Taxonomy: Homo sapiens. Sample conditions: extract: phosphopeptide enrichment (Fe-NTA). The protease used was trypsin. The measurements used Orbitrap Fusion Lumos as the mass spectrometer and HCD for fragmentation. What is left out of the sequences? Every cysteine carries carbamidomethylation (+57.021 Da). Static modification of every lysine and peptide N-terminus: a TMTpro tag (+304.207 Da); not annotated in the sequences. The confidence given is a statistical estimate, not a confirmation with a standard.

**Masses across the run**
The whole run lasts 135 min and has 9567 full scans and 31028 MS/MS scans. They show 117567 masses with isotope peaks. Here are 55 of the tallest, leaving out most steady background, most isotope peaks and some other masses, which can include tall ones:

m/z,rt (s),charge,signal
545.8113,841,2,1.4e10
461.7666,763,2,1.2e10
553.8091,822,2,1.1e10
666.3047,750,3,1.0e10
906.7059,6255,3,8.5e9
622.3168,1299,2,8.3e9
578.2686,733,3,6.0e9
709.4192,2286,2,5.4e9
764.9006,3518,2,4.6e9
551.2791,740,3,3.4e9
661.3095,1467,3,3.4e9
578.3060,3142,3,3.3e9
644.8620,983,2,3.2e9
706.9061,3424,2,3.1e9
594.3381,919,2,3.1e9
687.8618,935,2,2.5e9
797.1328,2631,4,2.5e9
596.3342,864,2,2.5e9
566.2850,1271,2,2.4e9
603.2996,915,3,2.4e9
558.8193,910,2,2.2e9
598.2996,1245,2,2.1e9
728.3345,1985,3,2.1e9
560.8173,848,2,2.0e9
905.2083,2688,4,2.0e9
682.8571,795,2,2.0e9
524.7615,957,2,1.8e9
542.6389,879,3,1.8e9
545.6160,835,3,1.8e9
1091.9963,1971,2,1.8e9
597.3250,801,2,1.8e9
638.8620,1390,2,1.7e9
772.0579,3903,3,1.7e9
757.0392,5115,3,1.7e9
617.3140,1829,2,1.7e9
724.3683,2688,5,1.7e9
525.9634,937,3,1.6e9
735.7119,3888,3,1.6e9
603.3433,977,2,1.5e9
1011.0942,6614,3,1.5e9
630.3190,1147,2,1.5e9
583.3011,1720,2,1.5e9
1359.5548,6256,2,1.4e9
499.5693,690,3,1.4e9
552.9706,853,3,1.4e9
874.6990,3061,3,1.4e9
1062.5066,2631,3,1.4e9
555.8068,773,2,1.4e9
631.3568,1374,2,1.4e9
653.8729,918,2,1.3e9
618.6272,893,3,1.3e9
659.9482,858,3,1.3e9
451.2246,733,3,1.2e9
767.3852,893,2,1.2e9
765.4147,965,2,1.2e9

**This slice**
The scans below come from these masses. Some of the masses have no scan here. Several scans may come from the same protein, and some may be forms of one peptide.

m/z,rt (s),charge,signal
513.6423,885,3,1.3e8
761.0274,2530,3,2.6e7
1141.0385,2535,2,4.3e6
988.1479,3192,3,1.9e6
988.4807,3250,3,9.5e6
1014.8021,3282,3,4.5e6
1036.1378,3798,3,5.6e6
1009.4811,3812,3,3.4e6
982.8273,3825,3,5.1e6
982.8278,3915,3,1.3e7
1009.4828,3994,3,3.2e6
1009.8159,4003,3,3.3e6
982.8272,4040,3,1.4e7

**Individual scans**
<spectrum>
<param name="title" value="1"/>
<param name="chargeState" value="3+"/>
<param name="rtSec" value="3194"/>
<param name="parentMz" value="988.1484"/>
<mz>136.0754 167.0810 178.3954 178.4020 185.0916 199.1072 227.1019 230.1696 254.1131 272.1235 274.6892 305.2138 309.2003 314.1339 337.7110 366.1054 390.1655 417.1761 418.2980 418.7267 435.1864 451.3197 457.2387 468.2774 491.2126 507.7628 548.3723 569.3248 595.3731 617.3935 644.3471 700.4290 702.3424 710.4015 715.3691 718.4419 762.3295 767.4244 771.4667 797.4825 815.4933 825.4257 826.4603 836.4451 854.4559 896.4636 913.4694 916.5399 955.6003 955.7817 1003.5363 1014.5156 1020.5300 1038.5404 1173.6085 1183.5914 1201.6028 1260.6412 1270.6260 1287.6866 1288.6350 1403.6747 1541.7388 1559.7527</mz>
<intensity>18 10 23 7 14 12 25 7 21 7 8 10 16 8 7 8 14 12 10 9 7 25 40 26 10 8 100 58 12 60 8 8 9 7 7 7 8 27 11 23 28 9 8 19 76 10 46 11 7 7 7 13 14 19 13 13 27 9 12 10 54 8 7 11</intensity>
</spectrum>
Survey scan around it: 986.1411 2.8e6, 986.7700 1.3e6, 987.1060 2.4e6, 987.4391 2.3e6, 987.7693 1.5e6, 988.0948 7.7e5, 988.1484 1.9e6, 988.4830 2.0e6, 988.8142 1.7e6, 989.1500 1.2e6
Annotated peaks: 451.32 is y1 +K | 548.37 is y2 +P | 274.69 is y2²⁺ | 715.37 is y3 +S[Phospho] | 913.47 is y5 +PT | 457.24 is y5²⁺ | 1014.52 is y6 +T | 507.76 is y6²⁺ | 1403.67 is y9 +PEY | 702.34 is y9²⁺ | 468.28 is b1 +Y | 569.32 is b2 +T | 767.42 is b4 +PT | 854.46 is b5 +S | 1038.54 is b7 +PS | 1201.60 is b8 +Y | 1288.64 is b9 +S | 1559.75 is b12 +PSS | 617.39 is y3-H3PO4 | 309.20 is y3-H3PO4²⁺ | 718.44 is y4-H3PO4 | 815.49 is y5-H3PO4 | 916.54 is y6-H3PO4 | 836.45 is b5-H2O | 1020.53 is b7-H2O | 1183.59 is b8-H2O | 1270.63 is b9-H2O | 1541.74 is b12-H2O | 826.46 is a5 | 1173.61 is a8 | 1260.64 is a9 | 167.08 is internal SP-H2O | 185.09 is internal SP | 199.11 is internal TP | 227.10 is internal PE | 254.11 is internal SPS-H2O | 272.12 is internal SPS | 314.13 is internal SPE | 366.11 is internal PTS[Phospho] | 390.17 is internal PEY | 435.19 is internal SPSY | 491.21 is internal PEYT | 136.08 is Y immonium | 305.21 is cleaved tag
Candidate peptides: {"YTPTSPSYSPSSPEYTPTS[Phospho]PK": 0.99}

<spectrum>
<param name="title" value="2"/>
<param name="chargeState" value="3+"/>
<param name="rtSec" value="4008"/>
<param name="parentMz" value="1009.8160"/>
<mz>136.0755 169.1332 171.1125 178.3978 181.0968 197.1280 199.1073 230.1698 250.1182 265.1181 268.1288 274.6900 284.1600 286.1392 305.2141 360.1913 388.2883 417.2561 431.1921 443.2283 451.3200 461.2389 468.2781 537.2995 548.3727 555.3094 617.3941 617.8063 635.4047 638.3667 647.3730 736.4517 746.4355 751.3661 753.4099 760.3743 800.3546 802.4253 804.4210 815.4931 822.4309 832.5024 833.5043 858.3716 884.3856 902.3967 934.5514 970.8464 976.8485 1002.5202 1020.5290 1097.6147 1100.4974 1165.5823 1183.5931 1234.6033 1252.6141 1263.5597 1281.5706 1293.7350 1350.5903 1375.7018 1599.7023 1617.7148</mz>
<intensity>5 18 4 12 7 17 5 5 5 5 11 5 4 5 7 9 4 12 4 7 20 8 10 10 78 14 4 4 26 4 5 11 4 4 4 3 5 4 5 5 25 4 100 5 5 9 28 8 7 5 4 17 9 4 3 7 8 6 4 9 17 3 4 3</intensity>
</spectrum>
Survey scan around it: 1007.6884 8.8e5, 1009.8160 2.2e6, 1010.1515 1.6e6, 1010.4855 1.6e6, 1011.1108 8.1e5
Annotated peaks: 451.32 is y1 +K | 548.37 is y2 +P | 274.69 is y2²⁺ | 635.40 is y3 +S | 736.45 is y4 +T | 833.50 is y5 +P | 417.26 is y5²⁺ | 934.55 is y6 +T | 1097.61 is y7 +Y | 1293.74 is y9 +PV | 647.37 is y9²⁺ | 468.28 is b1 +Y | 555.31 is b2 +S | 753.41 is b4 +PT | 1281.57 is b8 | 617.39 is y3-H2O | 815.49 is y5-H2O | 638.37 is y9-H2O²⁺ | 537.30 is b2-H2O | 822.43 is b5-H3PO4 | 902.40 is b5-H2O | 1020.53 is b7-H3PO4 | 1100.50 is b7-H2O | 1183.59 is b8-H3PO4 | 1263.56 is b8-H2O | 1350.59 is b9-H3PO4 | 169.13 is internal PV-CO | 171.11 is internal PT-CO | 181.10 is internal PT-H2O | 197.13 is internal PV | 199.11 is internal PT | 265.12 is internal TY | 268.13 is internal SPT-H2O | 284.16 is internal SPV | 286.14 is internal SPT | 360.19 is internal PVY | 461.24 is internal PVYT | 136.08 is Y immonium | 305.21 is cleaved tag
Candidate peptides: {"YSPTS[Phospho]PTYS[Phospho]PTSPVYTPTSPK at M+1": 0.85, "YSPTS[Phospho]PTYSPTS[Phospho]PVYTPTSPK at M+1": 0.10}
The peaks do not settle the modification site.

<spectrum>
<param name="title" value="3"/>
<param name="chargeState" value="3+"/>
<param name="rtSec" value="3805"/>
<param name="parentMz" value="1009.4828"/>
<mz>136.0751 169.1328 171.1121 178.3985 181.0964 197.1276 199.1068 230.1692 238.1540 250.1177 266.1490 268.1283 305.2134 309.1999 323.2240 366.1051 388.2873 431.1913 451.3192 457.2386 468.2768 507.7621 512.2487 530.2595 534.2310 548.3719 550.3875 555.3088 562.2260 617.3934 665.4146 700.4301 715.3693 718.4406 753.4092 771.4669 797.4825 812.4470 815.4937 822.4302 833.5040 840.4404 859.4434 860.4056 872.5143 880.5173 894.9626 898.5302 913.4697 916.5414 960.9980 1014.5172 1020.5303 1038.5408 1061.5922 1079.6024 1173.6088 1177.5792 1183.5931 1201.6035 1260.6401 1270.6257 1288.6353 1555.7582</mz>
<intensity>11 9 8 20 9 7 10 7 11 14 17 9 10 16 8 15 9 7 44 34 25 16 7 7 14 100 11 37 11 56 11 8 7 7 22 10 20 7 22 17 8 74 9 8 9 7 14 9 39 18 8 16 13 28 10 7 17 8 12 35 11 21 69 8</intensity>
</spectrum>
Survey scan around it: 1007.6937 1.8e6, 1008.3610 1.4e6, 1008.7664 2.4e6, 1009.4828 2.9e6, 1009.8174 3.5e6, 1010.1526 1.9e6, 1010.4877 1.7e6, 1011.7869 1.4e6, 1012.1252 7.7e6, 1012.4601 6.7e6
Annotated peaks: 451.32 is y1 +K | 548.37 is y2 +P | 715.37 is y3 +S[Phospho] | 913.47 is y5 +PT | 457.24 is y5²⁺ | 1014.52 is y6 +T | 507.76 is y6²⁺ | 1177.58 is y7 +Y | 468.28 is b1 +Y | 555.31 is b2 +S | 753.41 is b4 +PT | 840.44 is b5 +S | 1038.54 is b7 +PT | 1201.60 is b8 +Y | 1288.64 is b9 +S | 617.39 is y3-H3PO4 | 309.20 is y3-H3PO4²⁺ | 718.44 is y4-H3PO4 | 815.49 is y5-H3PO4 | 916.54 is y6-H3PO4 | 1079.60 is y7-H3PO4 | 822.43 is b5-H2O | 1020.53 is b7-H2O | 1183.59 is b8-H2O | 1270.63 is b9-H2O | 1555.76 is b12-H3PO4 | 812.45 is a5 | 1173.61 is a8 | 1260.64 is a9 | 169.13 is internal PV-CO | 171.11 is internal PT-CO | 181.10 is internal PT-H2O | 197.13 is internal PV | 199.11 is internal PT | 366.11 is internal PTS[Phospho] | 562.23 is internal PTS[Phospho]PV | 136.08 is Y immonium | 305.21 is cleaved tag
Candidate peptides: {"YSPTSPTYSPTS[Phospho]PVYTPTS[Phospho]PK": 0.85, "YSPTSPTYSPT[Phospho]SPVYTPTS[Phospho]PK": 0.10}
The peaks do not settle the modification site.

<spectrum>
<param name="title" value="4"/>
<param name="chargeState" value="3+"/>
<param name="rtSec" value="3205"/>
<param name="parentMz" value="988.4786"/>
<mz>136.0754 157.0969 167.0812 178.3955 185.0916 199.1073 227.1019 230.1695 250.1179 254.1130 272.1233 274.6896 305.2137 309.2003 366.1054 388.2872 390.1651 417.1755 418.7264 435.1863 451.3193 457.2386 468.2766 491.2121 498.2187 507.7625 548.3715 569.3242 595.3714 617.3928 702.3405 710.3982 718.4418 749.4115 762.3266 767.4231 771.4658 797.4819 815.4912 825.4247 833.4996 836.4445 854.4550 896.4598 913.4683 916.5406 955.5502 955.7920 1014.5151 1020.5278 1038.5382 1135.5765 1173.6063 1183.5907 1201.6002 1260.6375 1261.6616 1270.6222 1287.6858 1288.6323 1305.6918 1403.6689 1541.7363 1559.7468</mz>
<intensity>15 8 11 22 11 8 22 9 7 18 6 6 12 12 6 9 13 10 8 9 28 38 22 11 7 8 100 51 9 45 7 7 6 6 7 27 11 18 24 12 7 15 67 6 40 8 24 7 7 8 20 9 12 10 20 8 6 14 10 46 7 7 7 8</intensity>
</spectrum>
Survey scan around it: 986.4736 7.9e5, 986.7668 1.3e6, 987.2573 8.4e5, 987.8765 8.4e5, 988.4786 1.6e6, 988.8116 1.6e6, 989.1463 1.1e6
Annotated peaks: 451.32 is y1 +K | 548.37 is y2 +P | 274.69 is y2²⁺ | 913.47 is y5 +PTS[Phospho] | 457.24 is y5²⁺ | 1014.52 is y6 +T | 507.76 is y6²⁺ | 1403.67 is y9 +PEY | 702.34 is y9²⁺ | 468.28 is b1 +Y | 569.32 is b2 +T | 767.42 is b4 +PT | 854.46 is b5 +S | 1038.54 is b7 +PS | 1201.60 is b8 +Y | 1288.63 is b9 +S | 1559.75 is b12 +PSS | 617.39 is y3-H3PO4 | 309.20 is y3-H3PO4²⁺ | 718.44 is y4-H3PO4 | 815.49 is y5-H3PO4 | 916.54 is y6-H3PO4 | 1305.69 is y9-H3PO4 | 749.41 is b4-H2O | 836.44 is b5-H2O | 1020.53 is b7-H2O | 1183.59 is b8-H2O | 1270.62 is b9-H2O | 1541.74 is b12-H2O | 1173.61 is a8 | 1260.64 is a9 | 157.10 is internal SP-CO | 167.08 is internal SP-H2O | 185.09 is internal SP | 199.11 is internal TP | 227.10 is internal PE | 254.11 is internal SPS-H2O | 272.12 is internal SPS | 366.11 is internal PTS[Phospho] | 390.17 is internal PEY | 435.19 is internal SPSY | 491.21 is internal PEYT | 498.22 is internal PSSPE | 136.08 is Y immonium | 305.21 is cleaved tag
Candidate peptides: {"YTPTSPSYSPSSPEYTPTS[Phospho]PK at M+1": 0.99}

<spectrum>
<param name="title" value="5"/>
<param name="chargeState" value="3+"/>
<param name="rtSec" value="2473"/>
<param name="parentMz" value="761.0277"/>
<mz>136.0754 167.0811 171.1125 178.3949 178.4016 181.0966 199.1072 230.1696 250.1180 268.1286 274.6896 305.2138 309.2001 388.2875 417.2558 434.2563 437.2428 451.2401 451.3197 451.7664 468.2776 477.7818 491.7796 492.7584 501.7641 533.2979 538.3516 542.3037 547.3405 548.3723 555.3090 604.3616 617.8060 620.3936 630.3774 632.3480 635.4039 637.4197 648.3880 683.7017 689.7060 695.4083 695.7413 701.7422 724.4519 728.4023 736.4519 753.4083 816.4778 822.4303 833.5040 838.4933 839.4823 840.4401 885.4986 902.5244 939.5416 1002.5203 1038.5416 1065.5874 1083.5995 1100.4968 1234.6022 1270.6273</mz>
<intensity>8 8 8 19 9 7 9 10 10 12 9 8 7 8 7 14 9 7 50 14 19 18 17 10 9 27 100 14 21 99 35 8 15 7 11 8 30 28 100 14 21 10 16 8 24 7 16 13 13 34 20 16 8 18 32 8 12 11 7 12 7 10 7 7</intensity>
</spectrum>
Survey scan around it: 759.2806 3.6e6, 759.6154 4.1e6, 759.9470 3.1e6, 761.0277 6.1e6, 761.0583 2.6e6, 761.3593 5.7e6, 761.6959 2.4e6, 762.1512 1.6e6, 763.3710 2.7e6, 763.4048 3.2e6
Annotated peaks: 451.32 is y1 +K | 548.37 is y2 +P | 274.69 is y2²⁺ | 635.40 is y3 +S | 736.45 is y4 +T | 833.50 is y5 +P | 417.26 is y5²⁺ | 468.28 is b1 +Y | 555.31 is b2 +S | 753.41 is b4 +PT | 309.20 is y3-H2O²⁺ | 816.48 is y5-NH3 | 902.52 is y6-H3PO4 | 451.77 is y6-H3PO4²⁺ | 1065.59 is y7-H3PO4 | 533.30 is y7-H3PO4²⁺ | 632.35 is y9-H3PO4²⁺ | 822.43 is b5-H3PO4 | 1100.50 is b7-H2O | 136.08 is Y immonium | 305.21 is cleaved tag
Candidate peptides: {"YSPTS[Phospho]PTYS[Phospho]PTSPK": 0.90, "YSPTSPT[Phospho]YS[Phospho]PTSPK": 0.05}
The peaks do not settle the modification site.

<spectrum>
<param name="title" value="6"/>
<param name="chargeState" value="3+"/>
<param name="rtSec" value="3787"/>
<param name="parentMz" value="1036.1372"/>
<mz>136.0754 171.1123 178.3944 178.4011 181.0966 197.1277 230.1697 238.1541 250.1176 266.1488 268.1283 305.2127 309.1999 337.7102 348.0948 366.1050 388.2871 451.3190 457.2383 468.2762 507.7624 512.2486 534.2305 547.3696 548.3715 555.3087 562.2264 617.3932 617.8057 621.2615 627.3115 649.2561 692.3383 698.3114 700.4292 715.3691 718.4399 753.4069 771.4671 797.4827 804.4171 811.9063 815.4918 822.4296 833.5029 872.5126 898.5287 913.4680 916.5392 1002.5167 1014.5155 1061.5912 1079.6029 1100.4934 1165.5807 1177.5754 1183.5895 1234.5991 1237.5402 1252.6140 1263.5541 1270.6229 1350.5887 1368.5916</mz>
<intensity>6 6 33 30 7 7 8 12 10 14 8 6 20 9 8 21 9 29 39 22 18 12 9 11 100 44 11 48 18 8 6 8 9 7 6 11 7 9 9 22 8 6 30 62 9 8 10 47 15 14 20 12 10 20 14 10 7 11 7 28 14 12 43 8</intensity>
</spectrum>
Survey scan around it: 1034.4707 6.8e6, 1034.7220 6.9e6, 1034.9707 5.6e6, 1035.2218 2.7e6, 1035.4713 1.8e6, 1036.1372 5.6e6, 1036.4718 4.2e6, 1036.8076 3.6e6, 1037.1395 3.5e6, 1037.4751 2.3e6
Relative to scan 3, the neutral mass is about 79.96 Da heavier. Recurring here: that scan's y1, y2, y3, y5, y5²⁺, y6, y6²⁺ and y7. Shifted by that mass: scan 3's b9 to 1368.59.
Annotated peaks: 451.32 is y1 +K | 548.37 is y2 +P | 715.37 is y3 +S[Phospho] | 913.47 is y5 +PT | 457.24 is y5²⁺ | 1014.52 is y6 +T | 507.76 is y6²⁺ | 1177.58 is y7 +Y | 468.28 is b1 +Y | 555.31 is b2 +S | 753.41 is b4 +PT | 1368.59 is b9 | 617.39 is y3-H3PO4 | 309.20 is y3-H3PO4²⁺ | 718.44 is y4-H3PO4 | 815.49 is y5-H3PO4 | 916.54 is y6-H3PO4 | 1079.60 is y7-H3PO4 | 822.43 is b5-H3PO4 | 1100.49 is b7-H2O | 1183.59 is b8-H3PO4 | 1263.55 is b8-H2O | 1270.62 is b9-H3PO4 | 1350.59 is b9-H2O | 197.13 is internal PV | 348.09 is internal PTS[Phospho]-H2O | 366.11 is internal PTS[Phospho] | 562.23 is internal PTS[Phospho]PV | 136.08 is Y immonium | 305.21 is cleaved tag
Candidate peptides: {"YSPTS[Phospho]PTYSPTS[Phospho]PVYTPTS[Phospho]PK": 0.75, "YSPTS[Phospho]PTYS[Phospho]PTSPVYTPTS[Phospho]PK": 0.10, "YSPTS[Phospho]PTYSPT[Phospho]SPVYTPTS[Phospho]PK": 0.10}
The peaks do not settle the modification site.

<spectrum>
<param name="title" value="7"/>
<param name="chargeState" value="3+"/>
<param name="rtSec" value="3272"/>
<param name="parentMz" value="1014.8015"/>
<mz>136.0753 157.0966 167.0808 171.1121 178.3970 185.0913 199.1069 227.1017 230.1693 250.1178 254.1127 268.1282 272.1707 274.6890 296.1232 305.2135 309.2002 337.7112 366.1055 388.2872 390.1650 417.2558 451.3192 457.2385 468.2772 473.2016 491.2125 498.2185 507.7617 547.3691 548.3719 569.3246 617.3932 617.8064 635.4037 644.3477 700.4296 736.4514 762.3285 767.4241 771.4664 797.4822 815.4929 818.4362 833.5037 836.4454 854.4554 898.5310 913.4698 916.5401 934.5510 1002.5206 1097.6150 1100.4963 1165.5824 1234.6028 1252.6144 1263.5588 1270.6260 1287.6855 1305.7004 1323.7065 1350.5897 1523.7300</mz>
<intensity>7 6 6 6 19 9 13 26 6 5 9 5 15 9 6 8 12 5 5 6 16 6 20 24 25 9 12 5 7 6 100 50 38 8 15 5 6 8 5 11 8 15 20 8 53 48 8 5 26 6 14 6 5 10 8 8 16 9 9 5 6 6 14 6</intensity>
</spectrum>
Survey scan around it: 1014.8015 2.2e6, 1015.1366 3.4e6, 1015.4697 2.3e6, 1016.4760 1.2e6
Annotated peaks: 451.32 is y1 +K | 548.37 is y2 +P | 274.69 is y2²⁺ | 635.40 is y3 +S | 736.45 is y4 +T | 833.50 is y5 +P | 417.26 is y5²⁺ | 934.55 is y6 +T | 1097.62 is y7 +Y | 1323.71 is y9 +PE | 468.28 is b1 +Y | 569.32 is b2 +T | 767.42 is b4 +PT | 617.39 is y3-H2O | 309.20 is y3-H2O²⁺ | 815.49 is y5-H2O | 916.54 is y6-H2O | 1305.70 is y9-H2O | 836.45 is b5-H3PO4 | 1100.50 is b7-H2O | 1263.56 is b8-H2O | 1270.63 is b9-H3PO4 | 1350.59 is b9-H2O | 157.10 is internal PS-CO | 167.08 is internal PS-H2O | 171.11 is internal TP-CO | 185.09 is internal PS | 199.11 is internal TP | 227.10 is internal PE | 366.11 is internal PTS[Phospho] | 390.17 is internal PEY | 491.21 is internal PEYT | 136.08 is Y immonium | 305.21 is cleaved tag
Candidate peptides: {"YTPTS[Phospho]PSYSPSS[Phospho]PEYTPTSPK": 0.40, "YTPTS[Phospho]PS[Phospho]YSPSSPEYTPTSPK": 0.20, "YTPTS[Phospho]PSYS[Phospho]PSSPEYTPTSPK": 0.15, "YTPTS[Phospho]PSYSPS[Phospho]SPEYTPTSPK": 0.10}
The peaks do not settle the modification site.

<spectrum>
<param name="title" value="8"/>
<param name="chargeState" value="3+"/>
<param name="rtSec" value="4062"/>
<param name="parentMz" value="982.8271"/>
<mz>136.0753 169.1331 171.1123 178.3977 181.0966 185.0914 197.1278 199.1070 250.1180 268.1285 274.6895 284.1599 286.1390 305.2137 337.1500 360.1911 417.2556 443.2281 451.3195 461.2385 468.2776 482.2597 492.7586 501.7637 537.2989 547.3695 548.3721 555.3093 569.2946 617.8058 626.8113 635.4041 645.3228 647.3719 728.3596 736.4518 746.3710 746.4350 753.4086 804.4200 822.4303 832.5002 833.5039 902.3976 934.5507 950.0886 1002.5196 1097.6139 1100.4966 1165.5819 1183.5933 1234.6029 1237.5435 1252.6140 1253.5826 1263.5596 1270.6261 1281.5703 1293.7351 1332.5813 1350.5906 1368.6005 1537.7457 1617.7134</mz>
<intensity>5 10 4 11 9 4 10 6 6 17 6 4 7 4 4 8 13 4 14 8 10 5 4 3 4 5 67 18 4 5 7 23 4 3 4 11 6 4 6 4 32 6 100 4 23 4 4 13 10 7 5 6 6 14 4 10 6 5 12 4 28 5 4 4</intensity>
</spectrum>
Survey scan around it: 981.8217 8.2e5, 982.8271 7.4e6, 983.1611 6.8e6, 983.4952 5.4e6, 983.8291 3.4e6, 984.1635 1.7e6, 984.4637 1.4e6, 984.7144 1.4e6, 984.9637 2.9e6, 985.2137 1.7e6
Against scan 3, this peptide measures about 79.97 Da lighter. Shared peaks include scan 3's b1, b2, b4, y1 and y2. Shifted by that mass, divided by the ion's charge: that scan's y3 to 635.40, y5 to 833.50, y5²⁺ to 417.26, y6 to 934.55, y7 to 1097.61.
Annotated peaks: 451.32 is y1 +K | 548.37 is y2 +P | 274.69 is y2²⁺ | 635.40 is y3 +S | 736.45 is y4 +T | 833.50 is y5 +P | 417.26 is y5²⁺ | 934.55 is y6 +T | 1097.61 is y7 +Y | 1293.74 is y9 +PV | 647.37 is y9²⁺ | 468.28 is b1 +Y | 555.31 is b2 +S | 753.41 is b4 +PT | 1281.57 is b8 | 1368.60 is b9 +S | 537.30 is b2-H2O | 822.43 is b5-H3PO4 | 902.40 is b5-H2O | 1100.50 is b7-H2O | 1183.59 is b8-H3PO4 | 1263.56 is b8-H2O | 1270.63 is b9-H3PO4 | 1350.59 is b9-H2O | 1253.58 is a8 | 169.13 is internal PV-CO | 171.11 is internal PT-CO | 181.10 is internal PT-H2O | 185.09 is internal SP | 197.13 is internal PV | 199.11 is internal PT | 268.13 is internal SPT-H2O | 284.16 is internal SPV | 286.14 is internal SPT | 360.19 is internal PVY | 461.24 is internal PVYT | 482.26 is internal PTSPV | 645.32 is internal PTSPVY | 136.08 is Y immonium | 305.21 is cleaved tag
Candidate peptides: {"YSPTS[Phospho]PTYSPTSPVYTPTSPK": 0.98}

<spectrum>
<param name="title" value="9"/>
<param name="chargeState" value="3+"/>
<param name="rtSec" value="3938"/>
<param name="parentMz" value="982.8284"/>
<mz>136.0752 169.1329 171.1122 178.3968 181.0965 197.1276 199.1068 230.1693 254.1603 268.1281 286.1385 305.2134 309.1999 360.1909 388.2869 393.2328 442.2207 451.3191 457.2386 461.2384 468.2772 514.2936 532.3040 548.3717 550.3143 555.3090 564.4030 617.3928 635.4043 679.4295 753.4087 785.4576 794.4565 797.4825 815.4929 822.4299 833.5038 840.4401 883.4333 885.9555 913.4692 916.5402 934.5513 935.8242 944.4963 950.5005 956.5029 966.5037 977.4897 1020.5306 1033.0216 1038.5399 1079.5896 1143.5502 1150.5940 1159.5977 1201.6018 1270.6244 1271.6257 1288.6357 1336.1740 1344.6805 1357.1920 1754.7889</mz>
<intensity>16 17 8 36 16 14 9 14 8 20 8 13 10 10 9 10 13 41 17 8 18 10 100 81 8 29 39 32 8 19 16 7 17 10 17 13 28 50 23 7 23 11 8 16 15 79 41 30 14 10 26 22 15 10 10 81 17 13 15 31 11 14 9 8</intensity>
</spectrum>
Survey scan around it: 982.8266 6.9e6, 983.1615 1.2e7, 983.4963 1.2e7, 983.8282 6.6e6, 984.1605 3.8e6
The same precursor as scan 8, but 2 min earlier. A modification may sit on another residue here, which would move the fragments between the two sites. The peaks in common include that scan's b1, b2, b4, y1 and y2.
Annotated peaks: 451.32 is y1 +K | 548.37 is y2 +P | 913.47 is y5 +PTS[Phospho] | 457.24 is y5²⁺ | 468.28 is b1 +Y | 555.31 is b2 +S | 753.41 is b4 +PT | 840.44 is b5 +S | 1038.54 is b7 +PT | 1201.60 is b8 +Y | 1288.64 is b9 +S | 617.39 is y3-H3PO4 | 309.20 is y3-H3PO4²⁺ | 815.49 is y5-H3PO4 | 916.54 is y6-H3PO4 | 956.50 is y15-H3PO4²⁺ | 822.43 is b5-H2O | 1020.53 is b7-H2O | 1270.62 is b9-H2O | 268.13 is internal SPT-H2O | 286.14 is internal SPT | 360.19 is internal PVY | 461.24 is internal PVYT | 136.08 is Y immonium | 305.21 is cleaved tag | 1271.63 is b9-H2O 13C
Candidate peptides: {"YSPTSPTYSPTSPVYTPTS[Phospho]PK": 0.85, "YSPTSPTYSPTSPVYTPT[Phospho]SPK": 0.05}
The peaks do not settle the modification site.

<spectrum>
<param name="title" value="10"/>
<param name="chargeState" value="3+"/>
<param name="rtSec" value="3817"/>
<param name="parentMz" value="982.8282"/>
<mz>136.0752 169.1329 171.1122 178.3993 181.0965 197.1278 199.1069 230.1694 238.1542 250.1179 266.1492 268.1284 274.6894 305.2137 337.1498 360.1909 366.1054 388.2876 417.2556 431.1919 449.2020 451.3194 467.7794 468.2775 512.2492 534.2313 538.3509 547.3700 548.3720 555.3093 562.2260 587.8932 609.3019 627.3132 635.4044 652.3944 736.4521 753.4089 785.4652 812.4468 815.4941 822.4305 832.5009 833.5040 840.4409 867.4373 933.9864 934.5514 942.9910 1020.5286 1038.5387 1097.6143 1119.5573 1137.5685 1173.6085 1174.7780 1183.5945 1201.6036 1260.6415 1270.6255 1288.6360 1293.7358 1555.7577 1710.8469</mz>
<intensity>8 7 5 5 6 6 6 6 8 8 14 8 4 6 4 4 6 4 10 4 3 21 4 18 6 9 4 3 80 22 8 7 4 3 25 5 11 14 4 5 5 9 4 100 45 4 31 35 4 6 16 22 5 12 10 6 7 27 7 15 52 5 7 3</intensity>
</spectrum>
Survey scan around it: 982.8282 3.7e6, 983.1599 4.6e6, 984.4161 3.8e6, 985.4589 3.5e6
Same precursor as scan 9, but 2 min earlier. A modification may sit on another residue here, which would move the fragments between the two sites. Shared peaks include that scan's b2, b4, b5, b7, b8, b9, y1 and y2.
Annotated peaks: 451.32 is y1 +K | 548.37 is y2 +P | 274.69 is y2²⁺ | 635.40 is y3 +S | 736.45 is y4 +T | 833.50 is y5 +P | 417.26 is y5²⁺ | 934.55 is y6 +T | 467.78 is y6²⁺ | 1097.61 is y7 +Y | 1293.74 is y9 +PV | 468.28 is b1 +Y | 555.31 is b2 +S | 753.41 is b4 +PT | 840.44 is b5 +S | 1038.54 is b7 +PT | 1201.60 is b8 +Y | 1288.64 is b9 +S | 815.49 is y5-H2O | 822.43 is b5-H2O | 1020.53 is b7-H2O | 1183.59 is b8-H2O | 1270.63 is b9-H2O | 1555.76 is b12-H3PO4 | 812.45 is a5 | 1173.61 is a8 | 1260.64 is a9 | 169.13 is internal PV-CO | 171.11 is internal PT-CO | 181.10 is internal PT-H2O | 197.13 is internal PV | 199.11 is internal PT | 360.19 is internal PVY | 366.11 is internal PTS[Phospho] | 449.20 is internal SPTY | 562.23 is internal PTS[Phospho]PV | 136.08 is Y immonium | 305.21 is cleaved tag
Candidate peptides: {"YSPTSPTYSPTS[Phospho]PVYTPTSPK": 0.85, "YSPTSPTYSPT[Phospho]SPVYTPTSPK": 0.10}
The peaks do not settle the modification site.

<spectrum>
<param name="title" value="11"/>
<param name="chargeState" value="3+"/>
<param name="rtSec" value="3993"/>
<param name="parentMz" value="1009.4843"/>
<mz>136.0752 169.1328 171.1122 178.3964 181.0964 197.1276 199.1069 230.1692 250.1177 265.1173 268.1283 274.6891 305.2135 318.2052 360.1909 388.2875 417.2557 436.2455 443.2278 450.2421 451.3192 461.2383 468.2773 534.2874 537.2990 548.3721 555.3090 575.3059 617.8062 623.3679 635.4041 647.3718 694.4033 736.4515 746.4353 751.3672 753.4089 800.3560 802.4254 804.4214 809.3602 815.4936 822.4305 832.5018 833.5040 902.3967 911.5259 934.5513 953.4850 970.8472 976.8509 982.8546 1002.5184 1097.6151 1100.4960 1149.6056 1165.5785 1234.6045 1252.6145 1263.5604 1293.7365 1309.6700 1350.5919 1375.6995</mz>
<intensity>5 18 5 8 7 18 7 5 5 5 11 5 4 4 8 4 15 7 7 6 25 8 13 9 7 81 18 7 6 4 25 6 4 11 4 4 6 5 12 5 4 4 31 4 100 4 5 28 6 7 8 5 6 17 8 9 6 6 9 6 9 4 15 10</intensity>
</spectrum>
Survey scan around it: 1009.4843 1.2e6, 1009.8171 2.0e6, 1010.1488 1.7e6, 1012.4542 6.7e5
Annotated peaks: 451.32 is y1 +K | 548.37 is y2 +P | 274.69 is y2²⁺ | 635.40 is y3 +S | 318.21 is y3²⁺ | 736.45 is y4 +T | 833.50 is y5 +P | 417.26 is y5²⁺ | 934.55 is y6 +T | 1097.62 is y7 +Y | 1293.74 is y9 +PV | 647.37 is y9²⁺ | 468.28 is b1 +Y | 555.31 is b2 +S | 753.41 is b4 +PT | 815.49 is y5-H2O | 537.30 is b2-H2O | 822.43 is b5-H3PO4 | 902.40 is b5-H2O | 1100.50 is b7-H2O | 1263.56 is b8-H2O | 1350.59 is b9-H3PO4 | 169.13 is internal PV-CO | 171.11 is internal PT-CO | 181.10 is internal PT-H2O | 197.13 is internal PV | 199.11 is internal PT | 265.12 is internal TY | 360.19 is internal PVY | 461.24 is internal PVYT | 136.08 is Y immonium | 305.21 is cleaved tag
Candidate peptides: {"YSPTS[Phospho]PTYS[Phospho]PTSPVYTPTSPK": 0.50, "YSPTS[Phospho]PT[Phospho]YSPTSPVYTPTSPK": 0.40, "YSPTS[Phospho]PTYSPTS[Phospho]PVYTPTSPK": 0.05}
The peaks do not settle the modification site.

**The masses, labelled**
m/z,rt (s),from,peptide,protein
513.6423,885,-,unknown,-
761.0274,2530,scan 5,YSPTS[Phospho]PTYS[Phospho]PTSPK (site uncertain),POLR2A
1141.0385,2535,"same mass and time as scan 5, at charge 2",YSPTS[Phospho]PTYS[Phospho]PTSPK (site uncertain),POLR2A
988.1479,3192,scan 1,YTPTSPSYSPSSPEYTPTS[Phospho]PK,POLR2A
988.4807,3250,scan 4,YTPTSPSYSPSSPEYTPTS[Phospho]PK at M+1,POLR2A
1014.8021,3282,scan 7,YTPTS[Phospho]PSYSPSS[Phospho]PEYTPTSPK (site uncertain),POLR2A
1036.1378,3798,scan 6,YSPTS[Phospho]PTYSPTS[Phospho]PVYTPTS[Phospho]PK (site uncertain),POLR2A
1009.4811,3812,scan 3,YSPTSPTYSPTS[Phospho]PVYTPTS[Phospho]PK (site uncertain),POLR2A
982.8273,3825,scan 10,YSPTSPTYSPTS[Phospho]PVYTPTSPK (site uncertain),POLR2A
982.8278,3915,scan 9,YSPTSPTYSPTSPVYTPTS[Phospho]PK (site uncertain),POLR2A
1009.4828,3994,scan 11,YSPTS[Phospho]PTYS[Phospho]PTSPVYTPTSPK (site uncertain),POLR2A
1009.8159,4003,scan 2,YSPTS[Phospho]PTYS[Phospho]PTSPVYTPTSPK at M+1 (site uncertain),POLR2A
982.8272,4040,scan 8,YSPTS[Phospho]PTYSPTSPVYTPTSPK,POLR2A

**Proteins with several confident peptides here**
- Scans 1, 2, 3, 4, 5, 6, 7, 8, 9, 10 and 11: 3 peptides of DNA-directed RNA polymerase II subunit RPB1 (POLR2A, P24928). These scans cover residues 1839-1859 and 1888-1922 of its 1970 residues.